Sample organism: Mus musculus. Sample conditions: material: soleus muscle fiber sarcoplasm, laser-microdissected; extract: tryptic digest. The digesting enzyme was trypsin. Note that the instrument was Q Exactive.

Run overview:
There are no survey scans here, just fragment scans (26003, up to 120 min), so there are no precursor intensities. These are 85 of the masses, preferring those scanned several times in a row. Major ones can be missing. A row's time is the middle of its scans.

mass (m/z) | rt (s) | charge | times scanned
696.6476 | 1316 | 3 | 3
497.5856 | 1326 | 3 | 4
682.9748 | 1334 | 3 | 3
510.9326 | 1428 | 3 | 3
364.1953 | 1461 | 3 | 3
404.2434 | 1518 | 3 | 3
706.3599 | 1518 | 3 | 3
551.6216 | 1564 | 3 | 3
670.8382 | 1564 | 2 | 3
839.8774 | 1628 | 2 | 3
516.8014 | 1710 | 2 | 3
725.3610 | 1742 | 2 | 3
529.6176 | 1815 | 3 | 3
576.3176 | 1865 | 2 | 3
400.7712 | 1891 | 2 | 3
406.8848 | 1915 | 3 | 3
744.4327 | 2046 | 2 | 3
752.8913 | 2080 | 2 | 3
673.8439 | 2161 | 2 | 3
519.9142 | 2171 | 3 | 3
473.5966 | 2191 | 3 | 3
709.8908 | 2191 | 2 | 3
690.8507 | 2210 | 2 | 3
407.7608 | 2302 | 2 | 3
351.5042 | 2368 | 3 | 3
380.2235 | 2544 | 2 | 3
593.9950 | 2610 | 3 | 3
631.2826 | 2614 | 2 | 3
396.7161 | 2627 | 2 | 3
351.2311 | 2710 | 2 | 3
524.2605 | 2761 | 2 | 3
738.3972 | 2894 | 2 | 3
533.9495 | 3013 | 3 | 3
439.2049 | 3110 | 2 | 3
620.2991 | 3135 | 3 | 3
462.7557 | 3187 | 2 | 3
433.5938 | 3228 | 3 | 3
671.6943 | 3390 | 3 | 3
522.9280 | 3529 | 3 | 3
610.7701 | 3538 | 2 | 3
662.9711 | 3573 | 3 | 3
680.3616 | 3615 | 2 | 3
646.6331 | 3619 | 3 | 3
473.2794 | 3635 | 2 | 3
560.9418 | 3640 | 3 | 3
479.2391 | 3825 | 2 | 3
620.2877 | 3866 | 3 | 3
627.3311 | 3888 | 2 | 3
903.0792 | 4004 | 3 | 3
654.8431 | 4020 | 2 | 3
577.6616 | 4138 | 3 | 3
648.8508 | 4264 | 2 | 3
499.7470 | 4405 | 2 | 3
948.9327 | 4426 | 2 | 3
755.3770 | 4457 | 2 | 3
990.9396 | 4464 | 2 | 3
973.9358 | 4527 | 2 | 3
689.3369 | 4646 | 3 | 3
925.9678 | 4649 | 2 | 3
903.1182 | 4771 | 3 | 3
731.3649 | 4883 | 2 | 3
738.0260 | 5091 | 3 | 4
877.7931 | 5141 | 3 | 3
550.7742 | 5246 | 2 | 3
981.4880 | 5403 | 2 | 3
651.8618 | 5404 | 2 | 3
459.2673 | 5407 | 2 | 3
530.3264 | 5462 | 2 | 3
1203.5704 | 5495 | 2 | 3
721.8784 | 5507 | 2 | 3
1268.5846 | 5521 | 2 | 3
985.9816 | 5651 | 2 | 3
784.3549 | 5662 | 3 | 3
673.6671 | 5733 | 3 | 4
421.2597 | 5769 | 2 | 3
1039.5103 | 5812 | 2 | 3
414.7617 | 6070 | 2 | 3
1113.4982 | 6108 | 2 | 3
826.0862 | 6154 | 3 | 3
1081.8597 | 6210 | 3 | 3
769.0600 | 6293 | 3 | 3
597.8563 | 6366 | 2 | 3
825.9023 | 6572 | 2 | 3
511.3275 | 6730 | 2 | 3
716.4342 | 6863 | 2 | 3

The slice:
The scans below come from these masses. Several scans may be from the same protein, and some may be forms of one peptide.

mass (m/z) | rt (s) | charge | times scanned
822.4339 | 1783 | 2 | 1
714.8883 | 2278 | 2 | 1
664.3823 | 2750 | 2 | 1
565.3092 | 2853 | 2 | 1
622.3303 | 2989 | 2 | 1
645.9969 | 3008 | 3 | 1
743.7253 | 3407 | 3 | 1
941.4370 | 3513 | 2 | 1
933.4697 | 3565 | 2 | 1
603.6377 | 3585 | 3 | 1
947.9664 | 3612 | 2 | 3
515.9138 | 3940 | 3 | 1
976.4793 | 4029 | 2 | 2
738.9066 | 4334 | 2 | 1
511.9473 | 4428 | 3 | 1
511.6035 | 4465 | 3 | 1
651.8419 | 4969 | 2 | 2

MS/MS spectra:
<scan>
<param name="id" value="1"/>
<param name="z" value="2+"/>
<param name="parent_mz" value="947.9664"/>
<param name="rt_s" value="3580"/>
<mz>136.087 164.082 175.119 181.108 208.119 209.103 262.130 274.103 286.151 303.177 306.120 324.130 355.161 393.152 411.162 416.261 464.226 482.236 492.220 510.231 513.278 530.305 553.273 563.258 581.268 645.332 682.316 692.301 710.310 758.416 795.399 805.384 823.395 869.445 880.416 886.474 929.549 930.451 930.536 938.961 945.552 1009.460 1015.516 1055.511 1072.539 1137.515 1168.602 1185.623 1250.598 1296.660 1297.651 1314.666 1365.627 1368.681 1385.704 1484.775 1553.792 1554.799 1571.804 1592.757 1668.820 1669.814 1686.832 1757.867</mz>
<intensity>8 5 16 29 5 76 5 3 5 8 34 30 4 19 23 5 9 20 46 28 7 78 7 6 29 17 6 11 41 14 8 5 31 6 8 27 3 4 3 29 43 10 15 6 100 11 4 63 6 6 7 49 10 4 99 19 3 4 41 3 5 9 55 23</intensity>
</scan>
Explained peaks:
m/z 175.119: y1
m/z 303.177: y2
m/z 416.261: y3
m/z 530.305: y4
m/z 645.332: y5
m/z 758.416: y6
m/z 886.474: y7
m/z 1015.516: y8
m/z 1072.539: y9
m/z 1185.623: y10
m/z 1314.666: y11
m/z 1385.704: y12
m/z 1484.775: y13
m/z 1571.804: y14
m/z 1686.832: y15
m/z 1757.867: y16
m/z 209.103: b2
m/z 324.130: b3
m/z 411.162: b4
m/z 510.231: b5
m/z 581.268: b6
m/z 710.310: b7
m/z 823.395: b8
m/z 880.416: b9
m/z 1009.460: b10
m/z 1137.515: b11
m/z 1250.598: b12
m/z 1365.627: b13
m/z 1592.757: b15
m/z 286.151: y2-NH3
m/z 513.278: y4-NH3
m/z 869.445: y7-NH3
m/z 1055.511: y9-NH3
m/z 1168.602: y10-NH3
m/z 1296.660: y11-H2O
m/z 1368.681: y12-NH3
m/z 1553.792: y14-H2O
m/z 1668.820: y15-H2O
m/z 1669.814: y15-NH3
m/z 306.120: b3-H2O
m/z 393.152: b4-H2O
m/z 492.220: b5-H2O
m/z 563.258: b6-H2O
m/z 692.301: b7-H2O
m/z 805.384: b8-H2O
m/z 181.108: a2
m/z 482.236: a5
m/z 553.273: a6
m/z 682.316: a7
m/z 795.399: a8
m/z 938.961: precursor-H2O++
m/z 274.103: internal ADS
m/z 1554.799: y14-H2O isotope
Leading candidate: HADSVAELGEQIDNLQR
Est. probability: 99%

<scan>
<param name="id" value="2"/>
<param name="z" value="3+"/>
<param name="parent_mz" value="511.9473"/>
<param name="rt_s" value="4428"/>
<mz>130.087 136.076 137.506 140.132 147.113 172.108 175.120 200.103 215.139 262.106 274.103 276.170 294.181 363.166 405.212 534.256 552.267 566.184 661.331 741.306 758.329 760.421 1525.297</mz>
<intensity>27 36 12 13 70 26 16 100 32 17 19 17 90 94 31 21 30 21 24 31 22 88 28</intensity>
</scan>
Explained peaks:
m/z 147.113: y1
m/z 760.421: y7
m/z 200.103: b2
m/z 363.166: b3
m/z 661.331: b6
m/z 130.087: y1-NH3
m/z 172.108: a2
m/z 274.103: internal SAD
m/z 405.212: internal YLQ
m/z 136.076: Imm-Y
Leading candidate: (cam)-AAYLQGLNSADLLK
Est. probability: 40%

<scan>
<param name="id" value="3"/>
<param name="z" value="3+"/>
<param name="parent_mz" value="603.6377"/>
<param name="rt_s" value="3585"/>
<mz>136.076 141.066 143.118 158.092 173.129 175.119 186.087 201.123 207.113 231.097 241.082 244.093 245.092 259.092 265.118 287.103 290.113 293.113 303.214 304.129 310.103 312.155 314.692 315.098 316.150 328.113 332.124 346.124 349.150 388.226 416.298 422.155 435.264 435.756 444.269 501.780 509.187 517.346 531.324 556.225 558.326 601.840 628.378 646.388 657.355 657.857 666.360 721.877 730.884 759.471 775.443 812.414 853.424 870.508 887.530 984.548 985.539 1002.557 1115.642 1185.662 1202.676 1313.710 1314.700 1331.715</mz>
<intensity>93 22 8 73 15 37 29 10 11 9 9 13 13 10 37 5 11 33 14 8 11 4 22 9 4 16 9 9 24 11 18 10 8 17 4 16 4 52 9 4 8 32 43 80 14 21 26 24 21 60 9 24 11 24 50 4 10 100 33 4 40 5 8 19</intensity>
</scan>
Explained peaks:
m/z 175.119: y1
m/z 303.214: y2
m/z 416.298: y3
m/z 517.346: y4
m/z 646.388: y5
m/z 759.471: y6
m/z 887.530: y7
m/z 444.269: y7++
m/z 1002.557: y8
m/z 501.780: y8++
m/z 1115.642: y9
m/z 558.326: y9++
m/z 1202.676: y10
m/z 601.840: y10++
m/z 1331.715: y11
m/z 666.360: y11++
m/z 730.884: y12++
m/z 812.414: y13++
m/z 186.087: b2
m/z 349.150: b3
m/z 628.378: y5-H2O
m/z 314.692: y5-H2O++
m/z 870.508: y7-NH3
m/z 435.264: y7-H2O++
m/z 435.756: y7-NH3++
m/z 984.548: y8-H2O
m/z 985.539: y8-NH3
m/z 1313.710: y11-H2O
m/z 1314.700: y11-NH3
m/z 657.355: y11-H2O++
m/z 721.877: y12-H2O++
m/z 332.124: b3-NH3
m/z 158.092: a2
m/z 173.129: internal SL-CO
m/z 201.123: internal SL
m/z 231.097: internal ET
m/z 241.082: internal EE-H2O
m/z 244.093: internal DQ
m/z 259.092: internal EE
m/z 265.118: internal YE-CO
m/z 293.113: internal YE
m/z 316.150: internal SLD
m/z 328.113: internal EES-H2O
m/z 346.124: internal EES
m/z 422.155: internal YEE
m/z 509.187: internal YEES
m/z 136.076: Imm-Y
m/z 657.857: y11-H2O++ isotope
Leading candidate: NAYEESLDQLETLKR
Est. probability: 99%

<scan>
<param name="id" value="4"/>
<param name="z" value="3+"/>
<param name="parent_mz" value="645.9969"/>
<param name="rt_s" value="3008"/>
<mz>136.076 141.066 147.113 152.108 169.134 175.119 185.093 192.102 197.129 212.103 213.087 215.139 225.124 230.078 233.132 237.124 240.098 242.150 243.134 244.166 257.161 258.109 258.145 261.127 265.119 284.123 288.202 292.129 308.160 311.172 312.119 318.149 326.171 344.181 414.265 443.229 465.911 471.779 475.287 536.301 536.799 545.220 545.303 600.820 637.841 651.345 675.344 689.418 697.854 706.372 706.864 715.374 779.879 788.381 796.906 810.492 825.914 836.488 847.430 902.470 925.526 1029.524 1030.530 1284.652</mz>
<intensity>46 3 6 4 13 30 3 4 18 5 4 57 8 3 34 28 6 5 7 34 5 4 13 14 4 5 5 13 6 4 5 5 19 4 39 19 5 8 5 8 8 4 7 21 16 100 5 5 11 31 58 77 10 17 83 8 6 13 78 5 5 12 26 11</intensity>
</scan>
Explained peaks:
m/z 175.119: y1
m/z 288.202: y2
m/z 414.265: y6++
m/z 471.779: y7++
m/z 536.301: y8++
m/z 600.820: y9++
m/z 651.345: y10++
m/z 715.374: y11++
m/z 796.906: y12++
m/z 847.430: y13++
m/z 243.134: b2
m/z 344.181: b3
m/z 810.492: y6-NH3
m/z 925.526: y7-NH3
m/z 1284.652: y10-NH3
m/z 706.372: y11-H2O++
m/z 706.864: y11-NH3++
m/z 225.124: b2-H2O
m/z 326.171: b3-H2O
m/z 215.139: a2
m/z 237.124: internal TY-CO
m/z 265.119: internal TY
m/z 292.129: internal YQ
m/z 136.076: Imm-Y
m/z 536.799: y8++ isotope
Leading candidate: ELTYQTEEDRK(fo)NILR
Est. probability: 45%
Alternatives: ELTYQTEEDRK(fo)NLLR - 45%
The I/L forms fit the peaks equally well.

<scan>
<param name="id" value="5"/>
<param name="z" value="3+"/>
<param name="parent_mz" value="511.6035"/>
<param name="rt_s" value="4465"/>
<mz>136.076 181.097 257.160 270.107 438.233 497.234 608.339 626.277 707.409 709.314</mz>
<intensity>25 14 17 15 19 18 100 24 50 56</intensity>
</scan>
Explained peaks:
m/z 438.233: y3
m/z 608.339: y5
m/z 707.409: y6
m/z 270.107: b2
m/z 497.234: b4
m/z 626.277: b5
m/z 257.160: y2-H2O
m/z 709.314: b6-H2O
m/z 136.076: Imm-Y
Leading candidate: (cam)-DPLNETVVGLYQK
Est. probability: 75%

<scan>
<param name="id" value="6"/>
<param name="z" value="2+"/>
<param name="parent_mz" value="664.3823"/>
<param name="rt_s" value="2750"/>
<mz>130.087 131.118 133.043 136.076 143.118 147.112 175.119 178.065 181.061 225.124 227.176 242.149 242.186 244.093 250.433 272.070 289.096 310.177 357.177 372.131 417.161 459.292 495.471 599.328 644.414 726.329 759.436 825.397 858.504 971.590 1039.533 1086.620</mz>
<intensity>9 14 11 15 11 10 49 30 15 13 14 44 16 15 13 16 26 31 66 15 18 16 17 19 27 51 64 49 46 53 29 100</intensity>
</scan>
Explained peaks:
m/z 147.112: y1
m/z 459.292: y4
m/z 644.414: y5
m/z 759.436: y6
m/z 858.504: y7
m/z 971.590: y8
m/z 1086.620: y9
m/z 242.149: b2
m/z 357.177: b3
m/z 130.087: y1-NH3
m/z 599.328: y10-NH3++
m/z 225.124: b2-NH3
m/z 244.093: internal QD
Leading candidate: LQDLVDK(cam)LQAK
Est. probability: 70%

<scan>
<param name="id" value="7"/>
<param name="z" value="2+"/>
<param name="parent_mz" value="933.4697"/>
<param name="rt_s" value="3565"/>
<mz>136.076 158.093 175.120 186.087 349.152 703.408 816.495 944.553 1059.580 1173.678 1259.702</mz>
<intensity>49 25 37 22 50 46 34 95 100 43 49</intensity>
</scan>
Explained peaks:
m/z 175.120: y1
m/z 703.408: y5
m/z 816.495: y6
m/z 944.553: y7
m/z 1059.580: y8
m/z 1259.702: y10
m/z 186.087: b2
m/z 349.152: b3
m/z 158.093: a2
m/z 136.076: Imm-Y
Leading candidate: NAYEESLDQLETLK(cam)R
Est. probability: 40%
Alternatives: NAYEESLDQLE(cam)TLKR - 35%
The peaks do not settle the modification site.

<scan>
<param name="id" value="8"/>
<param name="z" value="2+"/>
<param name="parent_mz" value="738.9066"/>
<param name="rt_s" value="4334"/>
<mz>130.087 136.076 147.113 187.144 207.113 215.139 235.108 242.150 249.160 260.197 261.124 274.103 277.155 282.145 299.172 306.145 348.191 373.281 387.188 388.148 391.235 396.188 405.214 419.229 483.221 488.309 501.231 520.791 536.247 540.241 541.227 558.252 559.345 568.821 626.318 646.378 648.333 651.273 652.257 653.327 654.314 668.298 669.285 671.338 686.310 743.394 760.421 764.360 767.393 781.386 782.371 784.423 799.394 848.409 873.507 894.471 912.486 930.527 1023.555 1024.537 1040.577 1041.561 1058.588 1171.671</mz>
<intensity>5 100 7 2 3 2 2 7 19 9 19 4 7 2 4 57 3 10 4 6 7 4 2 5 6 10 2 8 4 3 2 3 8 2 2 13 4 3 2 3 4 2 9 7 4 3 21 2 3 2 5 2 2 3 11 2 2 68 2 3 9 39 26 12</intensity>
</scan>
Explained peaks:
m/z 147.113: y1
m/z 260.197: y2
m/z 373.281: y3
m/z 488.309: y4
m/z 559.345: y5
m/z 646.378: y6
m/z 760.421: y7
m/z 873.507: y8
m/z 930.527: y9
m/z 1058.588: y10
m/z 1171.671: y11
m/z 306.145: b3
m/z 419.229: b4
m/z 130.087: y1-NH3
m/z 743.394: y7-NH3
m/z 1040.577: y10-H2O
m/z 1041.561: y10-NH3
m/z 520.791: y10-H2O++
m/z 391.235: a4
m/z 207.113: internal AY-CO
m/z 235.108: internal AY
m/z 242.150: internal LQ
m/z 249.160: internal YL-CO
m/z 274.103: internal SAD
m/z 277.155: internal YL
m/z 299.172: internal LQG
m/z 348.191: internal AYL
m/z 387.188: internal SADL
m/z 388.148: internal NSAD
m/z 405.214: internal YLQ
m/z 136.076: Imm-Y
Leading candidate: AAYLQGLNSADLLK
Est. probability: 99%

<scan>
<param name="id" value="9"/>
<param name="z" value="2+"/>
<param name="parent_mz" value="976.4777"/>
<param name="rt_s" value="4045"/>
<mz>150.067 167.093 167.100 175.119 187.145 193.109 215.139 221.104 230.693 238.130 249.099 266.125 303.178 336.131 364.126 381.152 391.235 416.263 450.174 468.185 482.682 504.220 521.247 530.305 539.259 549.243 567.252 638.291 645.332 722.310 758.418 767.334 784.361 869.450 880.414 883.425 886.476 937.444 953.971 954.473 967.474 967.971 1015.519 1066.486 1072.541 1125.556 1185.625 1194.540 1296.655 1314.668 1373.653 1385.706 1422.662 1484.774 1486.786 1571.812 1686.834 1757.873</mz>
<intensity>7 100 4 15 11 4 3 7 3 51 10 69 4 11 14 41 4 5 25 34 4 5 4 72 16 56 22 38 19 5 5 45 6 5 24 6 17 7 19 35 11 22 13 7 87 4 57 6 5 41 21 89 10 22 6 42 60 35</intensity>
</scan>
Relative to scan 1, the neutral mass is about 57.02 Da heavier. Shared peaks include scan 1's y9, y10, y11, y12, y13, y14, y15 and y16. Moved by the same mass: scan 1's b2 to 266.125, b3 to 381.152, b4 to 468.185, b5 to 567.252, b6 to 638.291.
Explained peaks:
m/z 175.119: y1
m/z 303.178: y2
m/z 416.263: y3
m/z 530.305: y4
m/z 645.332: y5
m/z 758.418: y6
m/z 886.476: y7
m/z 1015.519: y8
m/z 1072.541: y9
m/z 1185.625: y10
m/z 1314.668: y11
m/z 1385.706: y12
m/z 1484.774: y13
m/z 1571.812: y14
m/z 1686.834: y15
m/z 1757.873: y16
m/z 266.125: b2
m/z 381.152: b3
m/z 468.185: b4
m/z 567.252: b5
m/z 638.291: b6
m/z 767.334: b7
m/z 880.414: b8
m/z 937.444: b9
m/z 1066.486: b10
m/z 1194.540: b11
m/z 1422.662: b13
m/z 869.450: y7-NH3
m/z 1296.655: y11-H2O
m/z 450.174: b4-H2O
m/z 549.243: b5-H2O
m/z 167.093: a1
m/z 238.130: a2
m/z 539.259: a5
m/z 967.474: precursor-H2O++
m/z 967.971: precursor-NH3++
Leading candidate: (cam)-HADSVAELGEQIDNLQR
Est. probability: 80%
Alternatives: H(cam)ADSVAELGEQIDNLQR - 5%
The peaks do not settle the modification site.

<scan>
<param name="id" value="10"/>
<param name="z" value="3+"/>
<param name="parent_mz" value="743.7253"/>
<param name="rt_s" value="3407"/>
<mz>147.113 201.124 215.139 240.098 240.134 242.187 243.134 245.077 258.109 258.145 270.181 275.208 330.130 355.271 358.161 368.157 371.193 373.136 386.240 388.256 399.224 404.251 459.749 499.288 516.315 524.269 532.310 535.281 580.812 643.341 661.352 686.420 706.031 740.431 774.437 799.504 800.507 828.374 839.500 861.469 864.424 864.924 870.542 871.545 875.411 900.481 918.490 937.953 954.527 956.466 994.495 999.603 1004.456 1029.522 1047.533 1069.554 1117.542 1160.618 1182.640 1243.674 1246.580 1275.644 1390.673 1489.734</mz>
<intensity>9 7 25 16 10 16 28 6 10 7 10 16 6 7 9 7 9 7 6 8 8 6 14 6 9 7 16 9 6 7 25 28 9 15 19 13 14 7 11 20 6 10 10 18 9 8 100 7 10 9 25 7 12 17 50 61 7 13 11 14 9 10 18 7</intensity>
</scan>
Explained peaks:
m/z 147.113: y1
m/z 275.208: y2
m/z 404.251: y3
m/z 532.310: y4
m/z 661.352: y5
m/z 774.437: y6
m/z 861.469: y7
m/z 918.490: y8
m/z 459.749: y8++
m/z 1047.533: y9
m/z 524.269: y9++
m/z 1160.618: y10
m/z 580.812: y10++
m/z 1275.644: y11
m/z 1390.673: y12
m/z 1489.734: y13
m/z 937.953: y16++
m/z 994.495: y17++
m/z 706.031: y18+++
m/z 242.187: b2
m/z 355.271: b3
m/z 740.431: b6
m/z 839.500: b7
m/z 954.527: b8
m/z 1069.554: b9
m/z 535.281: b9++
m/z 1182.640: b10
m/z 386.240: y3-H2O
m/z 258.145: y4-NH3++
m/z 643.341: y5-H2O
m/z 900.481: y8-H2O
m/z 1029.522: y9-H2O
m/z 864.424: y15-H2O++
m/z 864.924: y15-NH3++
m/z 201.124: internal SL
m/z 240.098: internal EQ-H2O
m/z 258.109: internal EQ
m/z 330.130: internal VDD
m/z 371.193: internal LEQ
m/z 499.288: internal KLEQ
Leading candidate: IKLEQQVDDLEGSLEQEKK
Est. probability: 99%
Apparently also in the isolation window: IEDEQAIGIQLQK/2 at m/z 742.90, with b2 243.134, b3 358.161, y3 388.256, y4 516.315, y6 686.420, y7 799.504, y8 870.542

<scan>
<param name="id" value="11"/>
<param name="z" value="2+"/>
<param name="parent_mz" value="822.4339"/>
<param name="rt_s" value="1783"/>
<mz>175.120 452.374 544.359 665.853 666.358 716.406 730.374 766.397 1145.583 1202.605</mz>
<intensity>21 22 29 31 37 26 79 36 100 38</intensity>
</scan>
Explained peaks:
m/z 175.120: y1
m/z 544.359: y4
m/z 716.406: y5
m/z 1202.605: y9
m/z 665.853: y10++
m/z 730.374: y11++
m/z 666.358: y10++ isotope
Leading candidate: IAEKDEEID(cam)QLKR
Est. probability: 55%

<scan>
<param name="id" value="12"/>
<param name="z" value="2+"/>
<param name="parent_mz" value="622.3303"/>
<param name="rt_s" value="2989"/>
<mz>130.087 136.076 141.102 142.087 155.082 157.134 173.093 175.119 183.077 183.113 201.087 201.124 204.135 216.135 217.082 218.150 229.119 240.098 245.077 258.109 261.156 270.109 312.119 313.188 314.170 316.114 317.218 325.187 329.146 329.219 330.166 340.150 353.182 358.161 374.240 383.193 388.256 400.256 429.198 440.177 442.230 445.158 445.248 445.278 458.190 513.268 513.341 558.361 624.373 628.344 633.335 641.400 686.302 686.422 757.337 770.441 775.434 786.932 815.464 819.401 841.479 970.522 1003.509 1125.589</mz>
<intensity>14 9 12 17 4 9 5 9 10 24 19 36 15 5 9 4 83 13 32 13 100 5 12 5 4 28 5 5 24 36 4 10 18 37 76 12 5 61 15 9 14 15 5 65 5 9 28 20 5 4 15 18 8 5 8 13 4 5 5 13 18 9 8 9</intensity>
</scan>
Explained peaks:
m/z 261.156: y3
m/z 374.240: y4
m/z 445.278: y5
m/z 558.361: y6
m/z 686.422: y7
m/z 815.464: y8
m/z 229.119: b2
m/z 358.161: b3
m/z 429.198: b4
m/z 686.302: b6
m/z 340.150: b3-H2O
m/z 201.124: a2
m/z 330.166: a3
m/z 173.093: internal EA-CO
m/z 183.077: internal EA-H2O
m/z 201.087: internal EA
m/z 217.082: internal DE-CO
m/z 240.098: internal EQ-H2O
m/z 245.077: internal DE
m/z 258.109: internal EQ
m/z 313.188: internal QLA
m/z 316.114: internal DEA
m/z 329.146: internal AEQ
m/z 442.230: internal AEQL
m/z 445.158: internal DEAE
m/z 458.190: internal EAEQ
Leading candidate: LDEAEQLALKGG
Est. probability: 50%
Alternatives: LDEAEQIALKGG - 50%
The I/L forms fit the peaks equally well.

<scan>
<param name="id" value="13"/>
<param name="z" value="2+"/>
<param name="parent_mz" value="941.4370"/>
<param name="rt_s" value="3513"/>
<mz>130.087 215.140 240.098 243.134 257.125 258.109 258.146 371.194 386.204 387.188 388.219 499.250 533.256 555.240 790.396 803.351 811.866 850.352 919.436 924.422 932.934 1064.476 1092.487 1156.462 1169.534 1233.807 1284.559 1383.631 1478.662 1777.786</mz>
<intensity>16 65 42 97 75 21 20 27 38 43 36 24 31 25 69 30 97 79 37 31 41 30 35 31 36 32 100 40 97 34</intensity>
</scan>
Explained peaks:
m/z 533.256: y4
m/z 790.396: y7
m/z 919.436: y8
m/z 1169.534: y10
m/z 1284.559: y11
m/z 1383.631: y12
m/z 243.134: b2
m/z 371.194: b3
m/z 499.250: b4
m/z 850.352: b7
m/z 1092.487: b9
m/z 1478.662: b13
m/z 130.087: y1-NH3
m/z 258.146: y2-H2O
m/z 386.204: y3-H2O
m/z 387.188: y3-NH3
m/z 811.866: y14-NH3++
m/z 215.140: a2
m/z 932.934: precursor-NH3++
m/z 240.098: internal EQ-H2O
m/z 257.125: internal QQ
m/z 258.109: internal EQ
Leading candidate: LEQQVDDLEGSLEQEK plus a sodium ion in place of a proton (+21.982 Da), site not determined
Est. probability: 90%

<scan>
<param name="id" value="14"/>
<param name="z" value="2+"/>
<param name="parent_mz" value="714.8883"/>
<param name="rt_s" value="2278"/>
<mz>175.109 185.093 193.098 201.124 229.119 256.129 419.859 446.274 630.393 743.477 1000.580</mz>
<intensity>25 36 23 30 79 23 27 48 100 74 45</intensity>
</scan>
Explained peaks:
m/z 446.274: y4
m/z 630.393: y6
m/z 743.477: y7
m/z 1000.580: y9
m/z 229.119: b2
m/z 201.124: a2
Leading candidate: LDEAEQLALK(cam)GGK
Est. probability: 20%
Alternatives: LDEAEQIALK(cam)GGK - 20%
The I/L forms fit the peaks equally well.

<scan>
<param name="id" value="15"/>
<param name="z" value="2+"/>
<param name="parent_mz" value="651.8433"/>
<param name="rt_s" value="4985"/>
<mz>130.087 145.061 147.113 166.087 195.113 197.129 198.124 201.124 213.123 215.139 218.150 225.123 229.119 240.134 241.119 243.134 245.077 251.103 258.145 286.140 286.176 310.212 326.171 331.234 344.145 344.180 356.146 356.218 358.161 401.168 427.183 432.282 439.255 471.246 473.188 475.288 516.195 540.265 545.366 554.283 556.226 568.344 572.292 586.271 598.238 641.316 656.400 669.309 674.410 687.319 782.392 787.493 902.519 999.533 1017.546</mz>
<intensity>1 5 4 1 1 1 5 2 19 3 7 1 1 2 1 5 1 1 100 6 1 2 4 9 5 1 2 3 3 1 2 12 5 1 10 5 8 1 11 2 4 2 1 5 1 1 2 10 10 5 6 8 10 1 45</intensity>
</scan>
Explained peaks:
m/z 147.113: y1
m/z 218.150: y2
m/z 331.234: y3
m/z 432.282: y4
m/z 545.366: y5
m/z 674.410: y6
m/z 787.493: y7
m/z 902.519: y8
m/z 1017.546: y9
m/z 286.140: b2
m/z 401.168: b3
m/z 516.195: b4
m/z 130.087: y1-NH3
m/z 201.124: y2-NH3
m/z 656.400: y6-H2O
m/z 999.533: y9-H2O
m/z 145.061: a1
m/z 258.145: a2
m/z 197.129: internal LT-H2O
m/z 215.139: internal LT
m/z 225.123: internal LE-H2O
m/z 229.119: internal ID
m/z 243.134: internal LE
m/z 286.176: internal TLA
m/z 326.171: internal ELT-H2O
m/z 344.145: internal IDD
m/z 344.180: internal ELT
m/z 356.218: internal LEL
m/z 358.161: internal DLE
m/z 471.246: internal DLEL
m/z 473.188: internal DDLE
Leading candidate: (cam)-DIDDLELTLAK
Est. probability: 65%
Alternatives: D(cam)IDDLELTLAK - 5%
The peaks do not settle the modification site.

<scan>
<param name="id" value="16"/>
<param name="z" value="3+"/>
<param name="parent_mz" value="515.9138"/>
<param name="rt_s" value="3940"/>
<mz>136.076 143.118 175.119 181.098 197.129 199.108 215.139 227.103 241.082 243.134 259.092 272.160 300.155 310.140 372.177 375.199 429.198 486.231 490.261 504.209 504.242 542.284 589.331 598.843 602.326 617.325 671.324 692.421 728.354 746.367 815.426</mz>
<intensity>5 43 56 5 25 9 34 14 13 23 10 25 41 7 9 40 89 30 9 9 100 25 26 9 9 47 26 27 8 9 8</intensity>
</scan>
Explained peaks: none
Leading candidate: no peptide assigned

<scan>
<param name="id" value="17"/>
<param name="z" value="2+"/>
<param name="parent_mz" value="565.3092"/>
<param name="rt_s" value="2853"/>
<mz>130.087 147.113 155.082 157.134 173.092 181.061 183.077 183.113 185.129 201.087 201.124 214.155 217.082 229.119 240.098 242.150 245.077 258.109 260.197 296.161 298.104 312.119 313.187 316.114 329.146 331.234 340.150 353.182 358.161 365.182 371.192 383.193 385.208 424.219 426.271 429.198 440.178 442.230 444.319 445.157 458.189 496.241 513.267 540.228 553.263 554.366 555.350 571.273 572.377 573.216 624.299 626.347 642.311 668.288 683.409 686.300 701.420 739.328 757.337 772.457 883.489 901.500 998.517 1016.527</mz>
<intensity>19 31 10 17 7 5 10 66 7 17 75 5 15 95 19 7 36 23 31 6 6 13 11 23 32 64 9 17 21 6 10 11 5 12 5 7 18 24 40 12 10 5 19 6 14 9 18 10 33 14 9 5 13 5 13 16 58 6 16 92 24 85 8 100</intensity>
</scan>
Explained peaks:
m/z 147.113: y1
m/z 260.197: y2
m/z 331.234: y3
m/z 444.319: y4
m/z 572.377: y5
m/z 701.420: y6
m/z 772.457: y7
m/z 901.500: y8
m/z 1016.527: y9
m/z 229.119: b2
m/z 358.161: b3
m/z 429.198: b4
m/z 686.300: b6
m/z 130.087: y1-NH3
m/z 555.350: y5-NH3
m/z 683.409: y6-H2O
m/z 883.489: y8-H2O
m/z 998.517: y9-H2O
m/z 340.150: b3-H2O
m/z 540.228: b5-H2O
m/z 668.288: b6-H2O
m/z 201.124: a2
m/z 157.134: internal LA-CO
m/z 173.092: internal EA-CO
m/z 183.077: internal EA-H2O
m/z 185.129: internal LA
m/z 201.087: internal EA
m/z 214.155: internal QL-CO
m/z 217.082: internal DE-CO
m/z 240.098: internal EQ-H2O
m/z 242.150: internal QL
m/z 245.077: internal DE
m/z 258.109: internal EQ
m/z 298.104: internal DEA-H2O
m/z 313.187: internal QLA
m/z 316.114: internal DEA
m/z 329.146: internal AEQ
m/z 353.182: internal EQL-H2O
m/z 371.192: internal EQL
m/z 426.271: internal QLAL
m/z 442.230: internal AEQL
m/z 445.157: internal DEAE
m/z 458.189: internal EAEQ
Leading candidate: LDEAEQLALK
Est. probability: 50%
Alternatives: LDEAEQIALK - 50%
The I/L forms fit the peaks equally well.

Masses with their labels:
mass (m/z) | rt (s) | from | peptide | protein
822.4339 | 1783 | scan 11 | IAEKDEEID(cam)QLKR (uncertain) | Myh2 (or a close relative), if the peptide is right
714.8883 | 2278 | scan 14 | LDEAEQLALK(cam)GGK (only a guess) | Myh2 (or a close relative), if the peptide is right
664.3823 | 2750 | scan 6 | LQDLVDK(cam)LQAK (uncertain) | Myh2 (or a close relative), if the peptide is right
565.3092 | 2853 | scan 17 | LDEAEQLALK (I or L uncertain) | Myh2 (or a close relative)
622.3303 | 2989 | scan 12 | LDEAEQLALKGG (I or L uncertain) | Myh2 (or a close relative)
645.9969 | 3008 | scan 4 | ELTYQTEEDRK(fo)NILR (I or L uncertain) | Myh2 (or a close relative)
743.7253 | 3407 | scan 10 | IKLEQQVDDLEGSLEQEKK | Myh2 (or a close relative)
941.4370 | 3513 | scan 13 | LEQQVDDLEGSLEQEK plus a sodium ion in place of a proton (+21.982 Da), site not determined | Myh2 (or a close relative)
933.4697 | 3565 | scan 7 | NAYEESLDQLETLK(cam)R (only a guess) | Myh2 (or a close relative), if the peptide is right
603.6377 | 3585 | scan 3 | NAYEESLDQLETLKR | Myh2 (or a close relative)
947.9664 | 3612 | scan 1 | HADSVAELGEQIDNLQR | Myh2 (or a close relative)
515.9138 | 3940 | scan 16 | no label | -
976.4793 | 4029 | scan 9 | (cam)-HADSVAELGEQIDNLQR (site uncertain) | Myh2 (or a close relative)
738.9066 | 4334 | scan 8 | AAYLQGLNSADLLK | Myh2
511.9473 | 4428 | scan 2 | (cam)-AAYLQGLNSADLLK (only a guess) | Myh2, if the peptide is right
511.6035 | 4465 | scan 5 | (cam)-DPLNETVVGLYQK (uncertain) | Myh2 (or a close relative), if the peptide is right
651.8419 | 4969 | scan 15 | (cam)-DIDDLELTLAK (uncertain) | Myh2 (or a close relative), if the peptide is right

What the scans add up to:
- Scans 1, 3, 4, 8, 9, 10, 12, 13 and 17: 8 peptides of Myosin-2 (Myh2, G3UW82). These scans cover residues 387-400, 1032-1050, 1203-1219, 1493-1507, 1804-1815 and 1856-1870 of its 1942 residues. 7 of the peptides could also come from a close relative. Scans 2, 5, 6, 7, 11, 14 and 15 may belong here too.